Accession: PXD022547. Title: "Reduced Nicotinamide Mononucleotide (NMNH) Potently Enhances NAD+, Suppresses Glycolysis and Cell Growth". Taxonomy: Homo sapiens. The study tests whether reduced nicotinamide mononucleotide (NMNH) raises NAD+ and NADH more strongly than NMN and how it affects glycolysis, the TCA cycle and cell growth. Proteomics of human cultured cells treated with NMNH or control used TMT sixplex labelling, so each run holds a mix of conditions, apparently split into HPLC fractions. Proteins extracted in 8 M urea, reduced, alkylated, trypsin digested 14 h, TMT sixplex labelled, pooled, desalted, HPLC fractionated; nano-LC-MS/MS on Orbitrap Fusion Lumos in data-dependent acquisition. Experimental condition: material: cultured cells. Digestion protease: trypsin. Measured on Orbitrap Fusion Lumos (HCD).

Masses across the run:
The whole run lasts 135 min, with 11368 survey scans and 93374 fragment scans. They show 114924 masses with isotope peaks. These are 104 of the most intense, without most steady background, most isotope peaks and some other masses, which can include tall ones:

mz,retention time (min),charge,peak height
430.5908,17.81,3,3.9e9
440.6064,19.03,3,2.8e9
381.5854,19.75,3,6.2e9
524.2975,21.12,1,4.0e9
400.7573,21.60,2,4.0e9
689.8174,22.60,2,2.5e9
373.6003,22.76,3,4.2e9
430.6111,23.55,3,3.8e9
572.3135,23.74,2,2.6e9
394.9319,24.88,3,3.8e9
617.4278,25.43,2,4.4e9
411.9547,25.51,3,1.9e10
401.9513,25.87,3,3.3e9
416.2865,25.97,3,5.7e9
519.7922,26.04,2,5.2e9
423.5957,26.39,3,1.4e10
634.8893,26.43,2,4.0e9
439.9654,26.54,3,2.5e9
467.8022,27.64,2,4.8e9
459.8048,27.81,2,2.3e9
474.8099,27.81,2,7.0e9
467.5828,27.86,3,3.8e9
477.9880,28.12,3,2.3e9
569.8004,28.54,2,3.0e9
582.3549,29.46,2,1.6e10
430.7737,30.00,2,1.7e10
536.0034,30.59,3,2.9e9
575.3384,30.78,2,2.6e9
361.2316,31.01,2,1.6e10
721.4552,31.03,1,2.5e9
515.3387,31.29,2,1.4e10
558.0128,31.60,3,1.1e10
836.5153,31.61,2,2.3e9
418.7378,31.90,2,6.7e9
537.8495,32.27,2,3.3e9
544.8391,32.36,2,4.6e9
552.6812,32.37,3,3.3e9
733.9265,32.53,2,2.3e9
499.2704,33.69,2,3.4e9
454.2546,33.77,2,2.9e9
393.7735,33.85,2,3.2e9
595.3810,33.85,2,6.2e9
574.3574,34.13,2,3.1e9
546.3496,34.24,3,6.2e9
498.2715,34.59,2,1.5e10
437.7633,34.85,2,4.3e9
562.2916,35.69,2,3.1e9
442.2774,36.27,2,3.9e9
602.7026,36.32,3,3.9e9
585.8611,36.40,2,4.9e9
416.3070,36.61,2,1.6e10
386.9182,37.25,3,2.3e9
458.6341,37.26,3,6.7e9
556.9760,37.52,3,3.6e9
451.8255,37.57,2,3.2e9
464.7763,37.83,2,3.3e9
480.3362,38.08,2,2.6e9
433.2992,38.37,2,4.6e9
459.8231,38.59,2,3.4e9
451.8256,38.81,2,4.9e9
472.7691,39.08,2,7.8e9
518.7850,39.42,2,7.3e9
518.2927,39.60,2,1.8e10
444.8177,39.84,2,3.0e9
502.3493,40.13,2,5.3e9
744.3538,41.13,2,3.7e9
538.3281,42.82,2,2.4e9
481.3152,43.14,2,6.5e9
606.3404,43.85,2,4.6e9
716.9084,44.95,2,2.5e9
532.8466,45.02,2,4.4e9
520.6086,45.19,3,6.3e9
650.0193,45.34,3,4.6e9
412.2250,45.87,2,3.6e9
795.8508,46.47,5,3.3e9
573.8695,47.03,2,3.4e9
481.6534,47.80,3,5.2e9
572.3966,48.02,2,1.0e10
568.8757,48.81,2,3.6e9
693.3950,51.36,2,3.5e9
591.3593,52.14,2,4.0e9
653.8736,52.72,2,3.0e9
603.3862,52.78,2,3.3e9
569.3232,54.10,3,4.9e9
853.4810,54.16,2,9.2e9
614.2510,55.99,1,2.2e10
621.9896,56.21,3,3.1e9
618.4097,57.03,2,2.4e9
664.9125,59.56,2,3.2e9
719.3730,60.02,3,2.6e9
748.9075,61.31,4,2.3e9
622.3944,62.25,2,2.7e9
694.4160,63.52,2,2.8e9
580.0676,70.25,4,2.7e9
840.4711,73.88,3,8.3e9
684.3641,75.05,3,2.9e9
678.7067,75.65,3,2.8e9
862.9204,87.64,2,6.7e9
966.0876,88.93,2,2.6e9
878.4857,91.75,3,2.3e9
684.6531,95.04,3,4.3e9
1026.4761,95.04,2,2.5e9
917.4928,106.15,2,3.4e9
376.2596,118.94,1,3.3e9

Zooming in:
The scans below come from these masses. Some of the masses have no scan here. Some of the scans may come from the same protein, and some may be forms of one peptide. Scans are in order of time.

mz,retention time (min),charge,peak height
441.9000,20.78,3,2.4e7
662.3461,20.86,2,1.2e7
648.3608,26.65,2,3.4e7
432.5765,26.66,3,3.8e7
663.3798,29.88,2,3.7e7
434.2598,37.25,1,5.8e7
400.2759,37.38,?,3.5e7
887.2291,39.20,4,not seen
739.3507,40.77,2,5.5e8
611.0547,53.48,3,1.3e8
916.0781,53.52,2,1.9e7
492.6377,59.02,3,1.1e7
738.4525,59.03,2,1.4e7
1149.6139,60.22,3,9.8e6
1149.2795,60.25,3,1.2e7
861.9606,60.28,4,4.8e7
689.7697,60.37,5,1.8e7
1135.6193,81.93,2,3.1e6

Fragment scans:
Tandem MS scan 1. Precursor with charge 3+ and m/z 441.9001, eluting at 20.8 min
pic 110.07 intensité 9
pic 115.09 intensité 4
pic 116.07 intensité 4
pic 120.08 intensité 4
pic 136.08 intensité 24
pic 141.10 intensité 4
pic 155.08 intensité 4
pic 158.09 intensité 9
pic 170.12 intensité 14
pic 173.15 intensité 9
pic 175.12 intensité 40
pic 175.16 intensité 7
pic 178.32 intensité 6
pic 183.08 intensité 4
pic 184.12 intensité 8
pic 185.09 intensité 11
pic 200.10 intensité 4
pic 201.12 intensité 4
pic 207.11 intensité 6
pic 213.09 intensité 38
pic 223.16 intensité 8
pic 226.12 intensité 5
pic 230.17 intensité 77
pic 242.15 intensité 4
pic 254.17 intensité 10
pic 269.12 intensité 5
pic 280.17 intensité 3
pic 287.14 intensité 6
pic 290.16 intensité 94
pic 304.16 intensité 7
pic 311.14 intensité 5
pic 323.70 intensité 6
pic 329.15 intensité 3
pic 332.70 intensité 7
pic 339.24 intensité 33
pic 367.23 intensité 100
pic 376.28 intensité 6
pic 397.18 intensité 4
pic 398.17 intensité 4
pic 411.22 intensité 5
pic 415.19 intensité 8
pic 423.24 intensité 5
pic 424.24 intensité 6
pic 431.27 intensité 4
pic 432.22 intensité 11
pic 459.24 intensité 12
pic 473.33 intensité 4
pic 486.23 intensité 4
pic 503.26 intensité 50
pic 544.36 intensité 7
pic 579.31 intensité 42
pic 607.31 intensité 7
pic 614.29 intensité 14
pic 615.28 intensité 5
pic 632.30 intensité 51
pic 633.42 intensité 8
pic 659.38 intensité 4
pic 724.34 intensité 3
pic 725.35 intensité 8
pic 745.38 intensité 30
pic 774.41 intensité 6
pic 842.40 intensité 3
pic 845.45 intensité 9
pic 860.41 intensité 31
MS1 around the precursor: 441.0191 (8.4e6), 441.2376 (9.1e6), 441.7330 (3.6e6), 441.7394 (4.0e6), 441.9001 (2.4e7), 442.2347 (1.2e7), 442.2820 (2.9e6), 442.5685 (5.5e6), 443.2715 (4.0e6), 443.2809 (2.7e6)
Labelled peaks:
  175.12 y1 +R
  304.16 y2 +E
  432.22 y3 +Q
  503.26 y4 +A
  632.30 y5 +E
  745.38 y6 +I
  860.41 y7 +D
  367.23 b1 +[TMT6plex]-H
  184.12 b1++
  579.31 b3 +PD
  290.16 b3++
  411.22 b5++ +IE
  158.09 y1-NH3
  287.14 y2-NH3
  415.19 y3-NH3
  486.23 y4-NH3
  614.29 y5-H2O
  615.28 y5-NH3
  842.40 y7-H2O
  339.24 a1
  185.09 int(PD-CO)
  200.10 int(AQ)
  213.09 int(PD)
  311.14 int(EAQ-H2O)
  329.15 int(EAQ)
  110.07 imm(H)
  230.17 cleaved tag
Assignment: [TMT6plex]-HPDIEAQER
ID confidence: very high
Protein: Lanosterol synthase (LSS, P48449)

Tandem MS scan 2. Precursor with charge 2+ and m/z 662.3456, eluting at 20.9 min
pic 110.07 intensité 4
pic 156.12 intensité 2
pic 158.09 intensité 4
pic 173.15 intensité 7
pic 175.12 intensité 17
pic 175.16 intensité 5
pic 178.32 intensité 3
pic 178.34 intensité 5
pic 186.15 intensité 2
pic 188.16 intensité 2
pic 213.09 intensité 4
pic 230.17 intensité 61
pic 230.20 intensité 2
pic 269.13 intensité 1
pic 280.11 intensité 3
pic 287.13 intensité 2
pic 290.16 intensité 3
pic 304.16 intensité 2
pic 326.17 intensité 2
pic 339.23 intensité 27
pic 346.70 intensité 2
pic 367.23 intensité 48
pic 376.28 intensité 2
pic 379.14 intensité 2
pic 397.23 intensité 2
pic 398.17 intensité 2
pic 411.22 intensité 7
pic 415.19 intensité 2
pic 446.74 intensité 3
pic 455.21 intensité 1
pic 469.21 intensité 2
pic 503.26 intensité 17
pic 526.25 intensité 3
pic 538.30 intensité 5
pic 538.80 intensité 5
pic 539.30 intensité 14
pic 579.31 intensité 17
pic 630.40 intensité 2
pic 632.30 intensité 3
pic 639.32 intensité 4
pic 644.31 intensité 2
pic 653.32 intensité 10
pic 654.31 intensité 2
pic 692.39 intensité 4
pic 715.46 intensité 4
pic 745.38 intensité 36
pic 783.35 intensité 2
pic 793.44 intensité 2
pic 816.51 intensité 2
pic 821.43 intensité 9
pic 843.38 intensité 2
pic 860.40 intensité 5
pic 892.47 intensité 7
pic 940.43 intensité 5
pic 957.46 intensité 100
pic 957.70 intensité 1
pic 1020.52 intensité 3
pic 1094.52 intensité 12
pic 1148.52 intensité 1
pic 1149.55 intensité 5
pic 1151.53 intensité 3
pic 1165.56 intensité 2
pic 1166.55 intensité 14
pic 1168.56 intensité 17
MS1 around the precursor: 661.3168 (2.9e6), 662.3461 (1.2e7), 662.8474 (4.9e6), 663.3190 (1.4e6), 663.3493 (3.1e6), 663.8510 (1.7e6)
The same neutral mass as scan 1, at another charge and at about the same time. The peaks in common include that scan's b3, b5++, y1, y2, y4, y5, y6 and y7.
Labelled peaks:
  175.12 y1 +R
  304.16 y2 +E
  503.26 y4 +AQ
  632.30 y5 +E
  745.38 y6 +I
  860.40 y7 +D
  957.46 y8 +P
  367.23 b1 +[TMT6plex]-H
  579.31 b3 +PD
  692.39 b4 +I
  346.70 b4++
  821.43 b5 +E
  411.22 b5++
  892.47 b6 +A
  446.74 b6++
  1020.52 b7 +Q
  158.09 y1-NH3
  287.13 y2-NH3
  415.19 y3-NH3
  843.38 y7-NH3
  940.43 y8-NH3
  339.23 a1
  793.44 a5
  213.09 int(PD)
  326.17 int(PDI)
  654.31 int(PDIEAQ)
  110.07 imm(H)
  230.17 cleaved tag
Assignment: [TMT6plex]-HPDIEAQER
ID confidence: very high
Protein: Lanosterol synthase (LSS, P48449)

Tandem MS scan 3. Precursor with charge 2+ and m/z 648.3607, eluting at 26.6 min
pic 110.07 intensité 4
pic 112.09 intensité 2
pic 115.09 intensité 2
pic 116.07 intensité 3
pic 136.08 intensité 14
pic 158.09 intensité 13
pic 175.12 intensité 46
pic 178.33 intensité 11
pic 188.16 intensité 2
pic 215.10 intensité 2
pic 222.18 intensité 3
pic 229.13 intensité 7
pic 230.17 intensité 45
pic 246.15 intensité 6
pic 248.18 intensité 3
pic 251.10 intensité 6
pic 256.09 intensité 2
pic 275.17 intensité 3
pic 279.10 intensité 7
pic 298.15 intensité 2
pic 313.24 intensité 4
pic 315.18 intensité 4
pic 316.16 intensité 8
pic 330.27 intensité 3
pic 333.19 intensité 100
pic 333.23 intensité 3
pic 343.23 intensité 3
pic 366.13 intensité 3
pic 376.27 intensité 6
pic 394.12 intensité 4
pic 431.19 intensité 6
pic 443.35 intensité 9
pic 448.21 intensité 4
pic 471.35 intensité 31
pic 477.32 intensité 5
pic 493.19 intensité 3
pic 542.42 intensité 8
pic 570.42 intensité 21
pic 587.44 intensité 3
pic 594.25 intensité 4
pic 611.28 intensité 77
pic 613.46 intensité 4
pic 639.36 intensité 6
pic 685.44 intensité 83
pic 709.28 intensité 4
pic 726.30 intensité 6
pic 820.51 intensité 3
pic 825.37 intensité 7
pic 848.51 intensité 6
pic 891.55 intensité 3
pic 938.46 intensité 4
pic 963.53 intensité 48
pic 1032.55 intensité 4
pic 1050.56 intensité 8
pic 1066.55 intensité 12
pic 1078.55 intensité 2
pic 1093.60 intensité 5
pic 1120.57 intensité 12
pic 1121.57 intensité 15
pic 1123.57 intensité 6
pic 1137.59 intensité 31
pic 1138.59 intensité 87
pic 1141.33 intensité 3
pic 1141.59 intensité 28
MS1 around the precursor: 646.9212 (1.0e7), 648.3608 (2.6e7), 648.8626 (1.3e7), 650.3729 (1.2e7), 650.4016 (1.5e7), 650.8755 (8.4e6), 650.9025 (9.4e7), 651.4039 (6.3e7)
Labelled peaks:
  175.12 y1 +R
  246.15 y2 +A
  333.19 y3 +S
  448.21 y4 +D
  611.28 y5 +Y
  726.30 y6 +D
  825.37 y7 +V
  938.46 y8 +L
  471.35 b2 +[TMT6plex]-KL
  570.42 b3 +V
  685.44 b4 +D
  343.23 b4++
  848.51 b5 +Y
  963.53 b6 +D
  1050.56 b7 +S
  158.09 y1-NH3
  229.13 y2-NH3
  315.18 y3-H2O
  316.16 y3-NH3
  431.19 y4-NH3
  594.25 y5-NH3
  709.28 y6-NH3
  1032.55 b7-H2O
  330.27 a1
  443.35 a2
  542.42 a3
  820.51 a5
  639.36 precursor-H2O++
  215.10 int(VD)
  251.10 int(DY-CO)
  279.10 int(DY)
  366.13 int(YDS)
  394.12 int(DYD)
  493.19 int(VDYD)
  112.09 imm(R-NH3)
  136.08 imm(Y)
  230.17 cleaved tag
Assignment: [TMT6plex]-KLVDYDSAR
ID confidence: high
Protein: Myc box-dependent-interacting protein 1 (BIN1, O00499) (or a close relative)

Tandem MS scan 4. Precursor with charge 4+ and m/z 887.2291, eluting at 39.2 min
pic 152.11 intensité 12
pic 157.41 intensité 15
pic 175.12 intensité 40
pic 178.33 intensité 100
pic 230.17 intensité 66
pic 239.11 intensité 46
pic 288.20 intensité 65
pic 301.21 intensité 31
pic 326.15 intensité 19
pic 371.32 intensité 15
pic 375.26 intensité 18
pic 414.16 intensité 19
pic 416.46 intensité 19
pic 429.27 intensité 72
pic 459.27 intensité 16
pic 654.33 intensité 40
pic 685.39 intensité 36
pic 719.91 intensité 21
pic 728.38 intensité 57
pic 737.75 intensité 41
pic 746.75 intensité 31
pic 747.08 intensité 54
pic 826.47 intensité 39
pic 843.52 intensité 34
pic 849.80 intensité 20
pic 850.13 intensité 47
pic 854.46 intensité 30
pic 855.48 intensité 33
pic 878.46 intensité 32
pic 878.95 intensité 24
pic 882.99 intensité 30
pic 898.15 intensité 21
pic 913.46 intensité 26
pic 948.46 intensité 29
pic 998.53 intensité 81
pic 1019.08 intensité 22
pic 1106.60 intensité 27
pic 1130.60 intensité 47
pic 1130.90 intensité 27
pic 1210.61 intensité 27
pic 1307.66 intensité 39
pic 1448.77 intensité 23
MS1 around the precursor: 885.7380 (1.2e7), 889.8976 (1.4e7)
Labelled peaks:
  175.12 y1 +R
  288.20 y2 +I
  854.46 y8
  998.53 y10 +GS
  1210.61 y12 +PD
  1307.66 y13 +P
  654.33 y13++
  301.21 b1 +[TMT6plex]-A
  429.27 b2 +Q
  728.38 b5 +PSD
  913.46 b7 +NA
  719.91 b10++ +PAK[TMT6plex]
  685.39 b14+++
  746.75 b16+++ +PS
  849.80 b19+++ +PPD
  1019.08 b14-NH3++
  414.16 int(PSDN)
  230.17 cleaved tag
  747.08 b16+++ 13C
  850.13 b19+++ 13C
Assignment: [TMT6plex]-AQPSDNAPAK[TMT6plex]GNK[TMT6plex]SPSPPDGSPAATPEIR as its M+1 isotope
ID confidence: high
Protein: Myc box-dependent-interacting protein 1 (BIN1, O00499)

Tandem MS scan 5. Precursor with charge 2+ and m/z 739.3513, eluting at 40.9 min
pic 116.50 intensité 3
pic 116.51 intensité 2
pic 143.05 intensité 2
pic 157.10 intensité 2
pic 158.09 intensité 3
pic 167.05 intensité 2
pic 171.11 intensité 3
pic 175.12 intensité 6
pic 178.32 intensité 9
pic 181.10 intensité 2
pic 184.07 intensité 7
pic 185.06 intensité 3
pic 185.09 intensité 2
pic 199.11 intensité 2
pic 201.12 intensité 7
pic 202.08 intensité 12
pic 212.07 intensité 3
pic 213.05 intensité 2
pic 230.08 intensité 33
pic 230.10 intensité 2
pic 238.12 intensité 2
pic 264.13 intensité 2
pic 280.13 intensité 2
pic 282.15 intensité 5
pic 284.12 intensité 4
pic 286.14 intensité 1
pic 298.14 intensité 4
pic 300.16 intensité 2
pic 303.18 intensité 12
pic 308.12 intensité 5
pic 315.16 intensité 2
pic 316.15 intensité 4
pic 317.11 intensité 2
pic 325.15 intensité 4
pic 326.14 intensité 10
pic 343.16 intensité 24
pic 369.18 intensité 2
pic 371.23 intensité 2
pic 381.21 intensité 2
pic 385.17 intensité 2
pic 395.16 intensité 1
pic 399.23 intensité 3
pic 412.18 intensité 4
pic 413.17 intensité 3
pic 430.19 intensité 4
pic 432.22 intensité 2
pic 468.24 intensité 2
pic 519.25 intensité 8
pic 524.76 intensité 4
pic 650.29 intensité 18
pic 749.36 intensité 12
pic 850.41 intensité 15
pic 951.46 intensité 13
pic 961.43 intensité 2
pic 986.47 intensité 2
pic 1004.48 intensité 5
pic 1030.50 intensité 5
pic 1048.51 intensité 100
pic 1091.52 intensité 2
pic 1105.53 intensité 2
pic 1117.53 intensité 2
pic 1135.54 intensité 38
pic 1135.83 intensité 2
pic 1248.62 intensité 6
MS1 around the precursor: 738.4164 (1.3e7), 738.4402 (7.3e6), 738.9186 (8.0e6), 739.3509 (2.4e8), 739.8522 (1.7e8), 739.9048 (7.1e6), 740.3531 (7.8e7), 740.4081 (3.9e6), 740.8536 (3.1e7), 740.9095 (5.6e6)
Labelled peaks: none
Assignment: none found

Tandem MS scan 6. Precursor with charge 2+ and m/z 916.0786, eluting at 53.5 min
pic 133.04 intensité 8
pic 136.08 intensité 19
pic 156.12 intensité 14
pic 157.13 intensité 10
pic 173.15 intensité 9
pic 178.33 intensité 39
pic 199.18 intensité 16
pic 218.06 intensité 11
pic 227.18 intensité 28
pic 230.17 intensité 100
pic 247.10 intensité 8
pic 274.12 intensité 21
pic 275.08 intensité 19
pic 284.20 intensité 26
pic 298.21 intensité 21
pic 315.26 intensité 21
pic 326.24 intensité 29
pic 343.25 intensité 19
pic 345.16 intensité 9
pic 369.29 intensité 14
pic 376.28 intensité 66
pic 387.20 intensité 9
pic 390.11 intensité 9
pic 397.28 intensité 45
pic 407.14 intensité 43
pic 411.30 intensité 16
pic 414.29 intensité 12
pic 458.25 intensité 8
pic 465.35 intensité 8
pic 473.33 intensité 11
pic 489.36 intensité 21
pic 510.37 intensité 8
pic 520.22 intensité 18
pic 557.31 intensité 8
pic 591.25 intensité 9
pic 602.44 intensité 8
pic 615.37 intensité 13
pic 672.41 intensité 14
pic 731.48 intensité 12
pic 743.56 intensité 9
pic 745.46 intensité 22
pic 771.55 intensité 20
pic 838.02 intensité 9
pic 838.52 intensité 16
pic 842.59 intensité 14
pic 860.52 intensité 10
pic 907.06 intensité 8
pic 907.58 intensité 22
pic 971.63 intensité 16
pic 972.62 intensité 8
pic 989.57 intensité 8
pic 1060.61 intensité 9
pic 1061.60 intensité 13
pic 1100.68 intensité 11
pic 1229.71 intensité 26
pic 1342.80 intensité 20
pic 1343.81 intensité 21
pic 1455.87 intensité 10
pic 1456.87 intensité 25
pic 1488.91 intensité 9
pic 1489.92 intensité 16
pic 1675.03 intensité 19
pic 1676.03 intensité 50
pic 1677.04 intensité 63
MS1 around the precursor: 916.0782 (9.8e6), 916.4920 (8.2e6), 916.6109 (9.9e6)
Labelled peaks:
  376.28 y1 +K[TMT6plex]
  489.36 y2 +I
  602.44 y3 +L
  731.48 y4 +E
  860.52 y5 +E
  989.57 y6 +E
  1060.61 y7 +A
  1488.91 y9 +AK[TMT6plex]
  343.25 b1 +[TMT6plex]-I
  414.29 b2 +A
  771.55 b3 +K[TMT6plex]
  842.59 b4 +A
  971.63 b5 +E
  1100.68 b6 +E
  1229.71 b7 +E
  615.37 b7++
  1342.80 b8 +L
  1455.87 b9 +I
  315.26 a1
  743.56 a3
  907.58 precursor-NH3++
  230.17 cleaved tag
  1343.81 b8 13C
Assignment: [TMT6plex]-IAK[TMT6plex]AEEELIK[TMT6plex]
ID confidence: very high
Protein: a variant or close relative of Myc box-dependent-interacting protein 1 (BIN1, O00499)

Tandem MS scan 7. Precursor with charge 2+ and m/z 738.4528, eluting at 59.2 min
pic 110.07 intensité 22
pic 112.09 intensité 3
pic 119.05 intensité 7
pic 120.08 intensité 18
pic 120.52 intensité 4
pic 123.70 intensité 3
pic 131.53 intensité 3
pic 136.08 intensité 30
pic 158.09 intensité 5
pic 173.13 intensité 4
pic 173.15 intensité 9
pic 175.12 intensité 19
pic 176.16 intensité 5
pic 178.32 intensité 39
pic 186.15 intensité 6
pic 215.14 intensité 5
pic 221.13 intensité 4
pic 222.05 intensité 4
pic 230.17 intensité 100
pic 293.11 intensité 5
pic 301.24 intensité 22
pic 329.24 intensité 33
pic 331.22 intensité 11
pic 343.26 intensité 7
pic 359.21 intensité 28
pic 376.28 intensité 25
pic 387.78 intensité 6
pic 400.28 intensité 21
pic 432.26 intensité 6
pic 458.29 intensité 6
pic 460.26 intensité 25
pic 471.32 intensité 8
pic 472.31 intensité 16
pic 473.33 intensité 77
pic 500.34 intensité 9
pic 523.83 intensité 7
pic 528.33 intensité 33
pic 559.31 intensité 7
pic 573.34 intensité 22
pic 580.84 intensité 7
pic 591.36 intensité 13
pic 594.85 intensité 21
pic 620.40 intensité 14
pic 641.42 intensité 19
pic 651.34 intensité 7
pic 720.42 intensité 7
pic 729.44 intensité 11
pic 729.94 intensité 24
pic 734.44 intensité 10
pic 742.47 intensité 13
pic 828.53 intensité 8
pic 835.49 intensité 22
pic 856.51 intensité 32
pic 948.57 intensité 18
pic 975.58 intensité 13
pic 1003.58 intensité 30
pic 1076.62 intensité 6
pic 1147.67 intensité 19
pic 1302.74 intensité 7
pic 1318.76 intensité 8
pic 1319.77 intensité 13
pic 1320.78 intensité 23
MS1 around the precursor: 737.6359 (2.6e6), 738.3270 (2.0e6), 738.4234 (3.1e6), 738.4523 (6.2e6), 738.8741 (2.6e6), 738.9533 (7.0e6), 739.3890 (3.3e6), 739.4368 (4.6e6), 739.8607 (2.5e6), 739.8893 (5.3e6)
Labelled peaks:
  376.28 y1 +K[TMT6plex]
  473.33 y2 +P
  620.40 y3 +F
  734.44 y4 +N
  835.49 y5 +T
  948.57 y6 +L
  1147.67 y8 +AQ
  329.24 b1 +[TMT6plex]-V
  400.28 b2 +A
  528.33 b3 +Q
  641.42 b4 +L
  742.47 b5 +T
  856.51 b6 +N
  1003.58 b7 +F
  359.21 y4-NH3++
  301.24 a1
  500.34 a3
  975.58 a7
  729.94 precursor-NH3++
  215.14 int(LT)
  120.08 imm(F)
  230.17 cleaved tag
Assignment: [TMT6plex]-VAQLTNFPK[TMT6plex]
ID confidence: very high
Protein: Pogo transposable element with ZNF domain (POGZ, Q7Z3K3)

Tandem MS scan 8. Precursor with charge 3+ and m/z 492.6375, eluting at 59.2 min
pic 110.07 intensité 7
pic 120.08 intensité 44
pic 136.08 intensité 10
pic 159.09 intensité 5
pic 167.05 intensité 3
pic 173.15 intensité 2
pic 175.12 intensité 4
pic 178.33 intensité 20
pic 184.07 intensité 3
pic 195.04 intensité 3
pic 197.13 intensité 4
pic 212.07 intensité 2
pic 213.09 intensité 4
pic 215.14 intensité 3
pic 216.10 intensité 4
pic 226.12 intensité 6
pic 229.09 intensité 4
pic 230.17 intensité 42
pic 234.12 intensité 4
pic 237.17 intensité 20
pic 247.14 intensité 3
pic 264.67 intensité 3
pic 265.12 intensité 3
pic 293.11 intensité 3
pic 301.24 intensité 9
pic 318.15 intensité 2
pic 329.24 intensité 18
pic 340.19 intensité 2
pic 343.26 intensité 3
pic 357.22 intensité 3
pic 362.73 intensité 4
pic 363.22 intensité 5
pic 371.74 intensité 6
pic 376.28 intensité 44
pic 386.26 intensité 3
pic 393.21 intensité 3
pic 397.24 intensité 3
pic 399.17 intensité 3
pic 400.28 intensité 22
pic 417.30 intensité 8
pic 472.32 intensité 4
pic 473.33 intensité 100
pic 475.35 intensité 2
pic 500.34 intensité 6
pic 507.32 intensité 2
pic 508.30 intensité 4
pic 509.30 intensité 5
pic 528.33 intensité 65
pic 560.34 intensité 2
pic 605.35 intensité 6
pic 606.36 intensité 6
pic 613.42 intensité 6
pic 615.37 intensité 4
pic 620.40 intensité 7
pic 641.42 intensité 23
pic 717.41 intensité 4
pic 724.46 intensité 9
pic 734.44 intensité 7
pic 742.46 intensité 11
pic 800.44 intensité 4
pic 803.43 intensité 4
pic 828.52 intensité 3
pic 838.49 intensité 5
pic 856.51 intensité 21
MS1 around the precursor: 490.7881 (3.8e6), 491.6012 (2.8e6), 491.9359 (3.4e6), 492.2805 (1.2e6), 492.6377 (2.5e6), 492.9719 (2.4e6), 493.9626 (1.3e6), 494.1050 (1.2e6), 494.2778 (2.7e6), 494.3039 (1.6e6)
Same neutral mass as scan 7, in a different charge state and at about the same time. Recurring here: that scan's b3, b4, b5, b6, y1, y2, y3 and y4.
Labelled peaks:
  376.28 y1 +K[TMT6plex]
  473.33 y2 +P
  237.17 y2++
  620.40 y3 +F
  734.44 y4 +N
  329.24 b1 +[TMT6plex]-V
  400.28 b2 +A
  528.33 b3 +Q
  641.42 b4 +L
  742.46 b5 +T
  856.51 b6 +N
  717.41 y4-NH3
  724.46 b5-H2O
  838.49 b6-H2O
  301.24 a1
  500.34 a3
  613.42 a4
  828.52 a6
  197.13 int(LT-H2O)
  215.14 int(LT)
  216.10 int(TN)
  120.08 imm(F)
  230.17 cleaved tag
Assignment: [TMT6plex]-VAQLTNFPK[TMT6plex]
ID confidence: very high
Protein: Pogo transposable element with ZNF domain (POGZ, Q7Z3K3)

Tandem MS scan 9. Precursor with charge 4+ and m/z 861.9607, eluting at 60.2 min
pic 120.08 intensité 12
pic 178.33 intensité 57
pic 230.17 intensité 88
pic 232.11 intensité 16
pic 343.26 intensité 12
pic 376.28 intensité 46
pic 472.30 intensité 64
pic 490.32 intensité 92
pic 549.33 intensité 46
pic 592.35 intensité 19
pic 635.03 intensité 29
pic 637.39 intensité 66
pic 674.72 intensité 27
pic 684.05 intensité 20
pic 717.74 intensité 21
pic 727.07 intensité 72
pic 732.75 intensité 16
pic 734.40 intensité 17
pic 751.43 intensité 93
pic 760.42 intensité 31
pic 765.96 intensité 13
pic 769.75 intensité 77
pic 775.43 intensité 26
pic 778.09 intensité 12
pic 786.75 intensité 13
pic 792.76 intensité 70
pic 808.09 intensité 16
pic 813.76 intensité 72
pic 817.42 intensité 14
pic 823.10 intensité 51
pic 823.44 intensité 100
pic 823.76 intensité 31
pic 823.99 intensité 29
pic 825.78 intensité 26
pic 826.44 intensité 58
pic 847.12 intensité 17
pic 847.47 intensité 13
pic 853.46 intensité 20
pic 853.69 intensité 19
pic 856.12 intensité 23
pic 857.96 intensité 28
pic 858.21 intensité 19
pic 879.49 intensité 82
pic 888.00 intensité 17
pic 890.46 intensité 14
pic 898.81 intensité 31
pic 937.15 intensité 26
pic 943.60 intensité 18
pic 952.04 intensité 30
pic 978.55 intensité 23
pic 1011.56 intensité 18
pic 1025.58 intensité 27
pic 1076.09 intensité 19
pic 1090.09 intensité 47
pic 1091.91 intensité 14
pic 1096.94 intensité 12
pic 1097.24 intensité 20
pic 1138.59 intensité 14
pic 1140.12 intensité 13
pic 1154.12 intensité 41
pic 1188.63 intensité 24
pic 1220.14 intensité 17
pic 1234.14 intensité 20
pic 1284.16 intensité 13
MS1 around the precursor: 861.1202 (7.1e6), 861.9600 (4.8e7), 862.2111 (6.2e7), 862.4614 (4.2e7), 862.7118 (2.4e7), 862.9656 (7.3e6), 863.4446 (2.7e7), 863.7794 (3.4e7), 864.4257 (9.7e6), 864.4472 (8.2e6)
Labelled peaks:
  376.28 y1 +K[TMT6plex]
  490.32 y2 +N
  637.39 y3 +F
  751.43 y4 +N
  879.49 y5 +Q
  978.55 y6 +V
  1138.59 y7 +C[Carbamidomethyl]
  343.26 b1 +[TMT6plex]-L
  943.60 b5
  472.30 b5++
  549.33 b9+++
  888.00 b10++ +E
  592.35 b10+++
  952.04 b11++ +Q
  635.03 b11+++
  1025.58 b12++ +F
  684.05 b12+++
  1090.09 b13++ +E
  727.07 b13+++
  1154.12 b14++ +Q
  769.75 b14+++
  1234.14 b15++ +C[Carbamidomethyl]
  823.10 b15+++
  856.12 b16+++ +V
  898.81 b17+++ +Q
  734.40 y4-NH3
  120.08 imm(F)
  230.17 cleaved tag
Assignment: [TMT6plex]-LGK[TMT6plex]ADETK[TMT6plex]DEQFEQC[Carbamidomethyl]VQNFNK[TMT6plex]
ID confidence: very high
Protein: Myc box-dependent-interacting protein 1 (BIN1, O00499)

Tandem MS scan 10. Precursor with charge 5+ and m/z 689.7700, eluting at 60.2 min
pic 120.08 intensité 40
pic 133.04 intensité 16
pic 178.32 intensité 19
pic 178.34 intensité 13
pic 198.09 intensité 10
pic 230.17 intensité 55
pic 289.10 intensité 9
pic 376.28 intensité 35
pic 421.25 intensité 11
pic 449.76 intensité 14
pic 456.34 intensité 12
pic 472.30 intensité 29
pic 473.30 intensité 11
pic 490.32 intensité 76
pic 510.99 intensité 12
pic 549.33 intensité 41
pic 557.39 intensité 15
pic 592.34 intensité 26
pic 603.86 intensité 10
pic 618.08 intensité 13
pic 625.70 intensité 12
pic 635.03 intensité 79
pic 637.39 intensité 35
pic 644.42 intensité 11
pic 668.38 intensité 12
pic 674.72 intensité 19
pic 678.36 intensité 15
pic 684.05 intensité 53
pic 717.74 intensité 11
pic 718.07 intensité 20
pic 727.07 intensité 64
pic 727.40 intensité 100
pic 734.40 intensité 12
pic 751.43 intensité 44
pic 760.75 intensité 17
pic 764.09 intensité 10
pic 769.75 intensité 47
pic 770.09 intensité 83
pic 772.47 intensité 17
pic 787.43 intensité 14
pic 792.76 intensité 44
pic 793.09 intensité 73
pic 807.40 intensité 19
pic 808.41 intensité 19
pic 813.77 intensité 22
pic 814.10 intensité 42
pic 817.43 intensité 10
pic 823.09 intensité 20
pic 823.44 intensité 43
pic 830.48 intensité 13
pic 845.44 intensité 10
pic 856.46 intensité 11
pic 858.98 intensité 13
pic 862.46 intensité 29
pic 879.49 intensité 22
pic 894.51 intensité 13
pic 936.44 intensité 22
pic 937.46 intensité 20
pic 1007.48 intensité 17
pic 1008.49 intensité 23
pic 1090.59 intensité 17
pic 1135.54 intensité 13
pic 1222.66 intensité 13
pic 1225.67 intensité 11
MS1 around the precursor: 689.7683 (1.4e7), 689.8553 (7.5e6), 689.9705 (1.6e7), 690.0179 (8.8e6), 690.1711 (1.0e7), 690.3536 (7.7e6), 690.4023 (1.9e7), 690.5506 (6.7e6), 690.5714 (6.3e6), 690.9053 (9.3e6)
The same neutral mass as scan 9, in a different charge state and at about the same time. The peaks in common include that scan's b13+++, b14+++, b15+++, y1, y2, y3, y4 and y5.
Labelled peaks:
  376.28 y1 +K[TMT6plex]
  490.32 y2 +N
  637.39 y3 +F
  751.43 y4 +N
  879.49 y5 +Q
  472.30 b5++
  510.99 b8+++ +ETK[TMT6plex]
  549.33 b9+++ +D
  592.34 b10+++ +E
  635.03 b11+++ +Q
  684.05 b12+++ +F
  727.07 b13+++ +E
  769.75 b14+++ +Q
  823.09 b15+++ +C[Carbamidomethyl]
  734.40 y4-NH3
  862.46 y5-NH3
  289.10 int(QC[Carbamidomethyl])
  120.08 imm(F)
  133.04 imm(C(cam))
  230.17 cleaved tag
  727.40 b13+++ 13C
  770.09 b14+++ 13C
Assignment: [TMT6plex]-LGK[TMT6plex]ADETK[TMT6plex]DEQFEQC[Carbamidomethyl]VQNFNK[TMT6plex]
ID confidence: very high
Protein: Myc box-dependent-interacting protein 1 (BIN1, O00499)
Another precursor seems to contribute: [TMT6plex]-LLTSQC[Carbamidomethyl]GAAEEEFVQR, 3+, precursor 689.68. Ions: b2 456.34, b3 557.39, b4 644.42, b5 772.47, y6 807.40, y7 936.44, y8 1007.48, y10 1135.54

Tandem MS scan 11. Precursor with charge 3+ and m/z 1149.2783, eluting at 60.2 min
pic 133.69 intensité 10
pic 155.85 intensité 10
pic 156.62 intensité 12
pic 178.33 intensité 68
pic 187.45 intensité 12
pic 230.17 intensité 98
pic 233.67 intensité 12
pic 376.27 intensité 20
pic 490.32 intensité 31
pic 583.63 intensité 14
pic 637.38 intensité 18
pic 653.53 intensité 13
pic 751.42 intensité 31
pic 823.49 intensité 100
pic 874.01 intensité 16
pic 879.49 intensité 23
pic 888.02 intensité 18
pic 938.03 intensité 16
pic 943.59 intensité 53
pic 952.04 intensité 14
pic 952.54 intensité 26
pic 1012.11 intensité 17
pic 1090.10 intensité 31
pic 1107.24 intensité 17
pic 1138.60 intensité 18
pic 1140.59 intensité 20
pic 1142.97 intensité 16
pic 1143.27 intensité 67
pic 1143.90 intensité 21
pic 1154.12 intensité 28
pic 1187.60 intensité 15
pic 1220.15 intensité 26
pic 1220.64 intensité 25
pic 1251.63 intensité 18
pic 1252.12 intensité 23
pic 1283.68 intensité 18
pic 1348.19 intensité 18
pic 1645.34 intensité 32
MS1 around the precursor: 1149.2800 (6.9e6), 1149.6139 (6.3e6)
Labelled peaks:
  376.27 y1 +K[TMT6plex]
  490.32 y2 +N
  637.38 y3 +F
  751.42 y4 +N
  879.49 y5 +Q
  1138.60 y7 +C[Carbamidomethyl]V
  1251.63 y16++
  943.59 b5
  823.49 b9++
  888.02 b10++ +E
  952.04 b11++ +Q
  1090.10 b13++ +FE
  1154.12 b14++ +Q
  1283.68 b16++ +C[Carbamidomethyl]V
  1143.27 precursor-NH3+++
  230.17 cleaved tag
  952.54 b11++ 13C
Assignment: [TMT6plex]-LGK[TMT6plex]ADETK[TMT6plex]DEQFEQC[Carbamidomethyl]VQNFNK[TMT6plex] as its M+1 isotope
ID confidence: very high
Protein: Myc box-dependent-interacting protein 1 (BIN1, O00499)

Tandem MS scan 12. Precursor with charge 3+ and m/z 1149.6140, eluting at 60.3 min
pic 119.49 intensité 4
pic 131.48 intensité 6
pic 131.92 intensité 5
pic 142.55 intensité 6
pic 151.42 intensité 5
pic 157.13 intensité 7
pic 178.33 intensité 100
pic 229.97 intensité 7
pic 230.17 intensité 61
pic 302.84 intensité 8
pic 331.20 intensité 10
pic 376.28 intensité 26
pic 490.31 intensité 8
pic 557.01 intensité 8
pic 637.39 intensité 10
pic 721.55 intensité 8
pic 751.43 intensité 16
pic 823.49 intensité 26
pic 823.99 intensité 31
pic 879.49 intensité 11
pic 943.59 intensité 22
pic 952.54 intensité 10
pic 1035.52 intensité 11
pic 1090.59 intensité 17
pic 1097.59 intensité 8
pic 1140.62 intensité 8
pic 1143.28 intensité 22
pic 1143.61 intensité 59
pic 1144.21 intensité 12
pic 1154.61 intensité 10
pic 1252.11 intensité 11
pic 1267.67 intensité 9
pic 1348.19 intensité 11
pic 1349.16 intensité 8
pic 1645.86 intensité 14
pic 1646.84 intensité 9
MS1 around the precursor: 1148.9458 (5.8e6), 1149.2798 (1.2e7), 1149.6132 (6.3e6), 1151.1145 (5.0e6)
Labelled peaks:
  376.28 y1 +K[TMT6plex]
  490.31 y2 +N
  637.39 y3 +F
  751.43 y4 +N
  879.49 y5 +Q
  1252.11 y16++
  943.59 b5
  823.49 b9++
  952.54 b11++ +EQ[Deamidated]
  1090.59 b13++ +FE
  1154.61 b14++ +Q
  1348.19 b17++ +C[Carbamidomethyl]VQ
  1143.28 precursor-H2O+++
  1143.61 precursor-NH3+++
  230.17 cleaved tag
  823.99 b9++ 13C
Assignment: [TMT6plex]-LGK[TMT6plex]ADETK[TMT6plex]DEQ[Deamidated]FEQC[Carbamidomethyl]VQNFNK[TMT6plex] as its M+1 isotope
ID confidence: low
Lower-ranked matches: [TMT6plex]-LGK[TMT6plex]ADETK[TMT6plex]DEQFEQC[Carbamidomethyl]VQNFNK[TMT6plex] as its M+2 isotope (very low)
A deamidated peptide is hard to tell from a heavier isotope of the unmodified one.
Protein: Myc box-dependent-interacting protein 1 (BIN1, O00499)

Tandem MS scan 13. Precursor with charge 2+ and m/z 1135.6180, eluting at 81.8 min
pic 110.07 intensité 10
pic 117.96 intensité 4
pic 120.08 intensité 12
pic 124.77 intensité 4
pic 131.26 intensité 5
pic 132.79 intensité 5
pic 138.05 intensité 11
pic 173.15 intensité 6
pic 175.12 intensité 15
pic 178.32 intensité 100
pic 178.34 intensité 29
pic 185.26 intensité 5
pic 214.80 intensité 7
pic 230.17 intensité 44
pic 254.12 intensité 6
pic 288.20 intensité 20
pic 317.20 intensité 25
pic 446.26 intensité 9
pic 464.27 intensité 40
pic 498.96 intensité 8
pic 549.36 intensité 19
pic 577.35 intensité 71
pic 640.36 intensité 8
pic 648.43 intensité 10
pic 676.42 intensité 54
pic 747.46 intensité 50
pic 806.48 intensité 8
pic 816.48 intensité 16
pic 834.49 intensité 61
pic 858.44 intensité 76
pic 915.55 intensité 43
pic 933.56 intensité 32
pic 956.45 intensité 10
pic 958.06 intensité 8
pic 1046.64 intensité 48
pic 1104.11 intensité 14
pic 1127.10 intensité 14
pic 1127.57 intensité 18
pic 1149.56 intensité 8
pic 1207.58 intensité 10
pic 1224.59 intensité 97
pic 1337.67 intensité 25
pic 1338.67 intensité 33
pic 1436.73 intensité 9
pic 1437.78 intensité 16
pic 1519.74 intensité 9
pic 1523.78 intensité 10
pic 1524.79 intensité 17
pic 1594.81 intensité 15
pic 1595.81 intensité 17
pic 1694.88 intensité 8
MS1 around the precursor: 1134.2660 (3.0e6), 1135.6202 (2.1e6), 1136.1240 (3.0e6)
Labelled peaks:
  175.12 y1 +R
  858.44 y8
  1224.59 y12
  1337.67 y13 +L
  1436.73 y14 +V
  1523.78 y15 +S
  1594.81 y16 +A
  317.20 b1 +[TMT6plex]-S
  464.27 b2 +F
  577.35 b3 +L
  676.42 b4 +V
  747.46 b5 +A
  834.49 b6 +S
  933.56 b7 +V
  1046.64 b8 +L
  956.45 y9-NH3
  1207.58 y12-NH3
  446.26 b2-H2O
  816.48 b6-H2O
  915.55 b7-H2O
  549.36 a3
  648.43 a4
  1127.10 precursor-NH3++
  120.08 imm(F)
  230.17 cleaved tag
  1338.67 y13 13C
  1524.79 y15 13C
  1595.81 y16 13C
Assignment: [TMT6plex]-SFLVASVLPGPDGNINSPTR
ID confidence: very high
Protein: Pogo transposable element with ZNF domain (POGZ, Q7Z3K3)

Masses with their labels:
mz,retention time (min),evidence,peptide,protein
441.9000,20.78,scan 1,[TMT6plex]-HPDIEAQER,LSS
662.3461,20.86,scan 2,[TMT6plex]-HPDIEAQER,LSS
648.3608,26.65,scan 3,[TMT6plex]-KLVDYDSAR,BIN1 (or a close relative)
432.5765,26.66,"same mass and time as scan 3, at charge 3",[TMT6plex]-KLVDYDSAR,BIN1 (or a close relative)
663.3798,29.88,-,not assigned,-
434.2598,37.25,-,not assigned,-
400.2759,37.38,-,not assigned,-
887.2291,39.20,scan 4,[TMT6plex]-AQPSDNAPAK[TMT6plex]GNK[TMT6plex]SPSPPDGSPAATPEIR as its M+1 isotope,BIN1
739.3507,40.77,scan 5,not assigned,-
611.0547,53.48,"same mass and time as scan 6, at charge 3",[TMT6plex]-IAK[TMT6plex]AEEELIK[TMT6plex],a variant or close relative of BIN1
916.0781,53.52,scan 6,[TMT6plex]-IAK[TMT6plex]AEEELIK[TMT6plex],a variant or close relative of BIN1
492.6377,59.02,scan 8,[TMT6plex]-VAQLTNFPK[TMT6plex],POGZ
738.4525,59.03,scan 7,[TMT6plex]-VAQLTNFPK[TMT6plex],POGZ
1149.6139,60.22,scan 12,[TMT6plex]-LGK[TMT6plex]ADETK[TMT6plex]DEQ[Deamidated]FEQC[Carbamidomethyl]VQNFNK[TMT6plex] as its M+1 isotope (uncertain),BIN1
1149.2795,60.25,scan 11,[TMT6plex]-LGK[TMT6plex]ADETK[TMT6plex]DEQFEQC[Carbamidomethyl]VQNFNK[TMT6plex] as its M+1 isotope,BIN1
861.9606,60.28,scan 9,[TMT6plex]-LGK[TMT6plex]ADETK[TMT6plex]DEQFEQC[Carbamidomethyl]VQNFNK[TMT6plex],BIN1
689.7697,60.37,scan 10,[TMT6plex]-LGK[TMT6plex]ADETK[TMT6plex]DEQFEQC[Carbamidomethyl]VQNFNK[TMT6plex],BIN1
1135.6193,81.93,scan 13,[TMT6plex]-SFLVASVLPGPDGNINSPTR,POGZ

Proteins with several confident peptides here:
- Scans 3, 4, 6, 9, 10, 11 and 12: 4 peptides of Myc box-dependent-interacting protein 1 (BIN1, O00499) or of its close relatives.
- Scans 7, 8 and 13: 2 peptides of Pogo transposable element with ZNF domain (POGZ, Q7Z3K3). These scans cover residues 481-489 and 1322-1341 of its 1410 residues.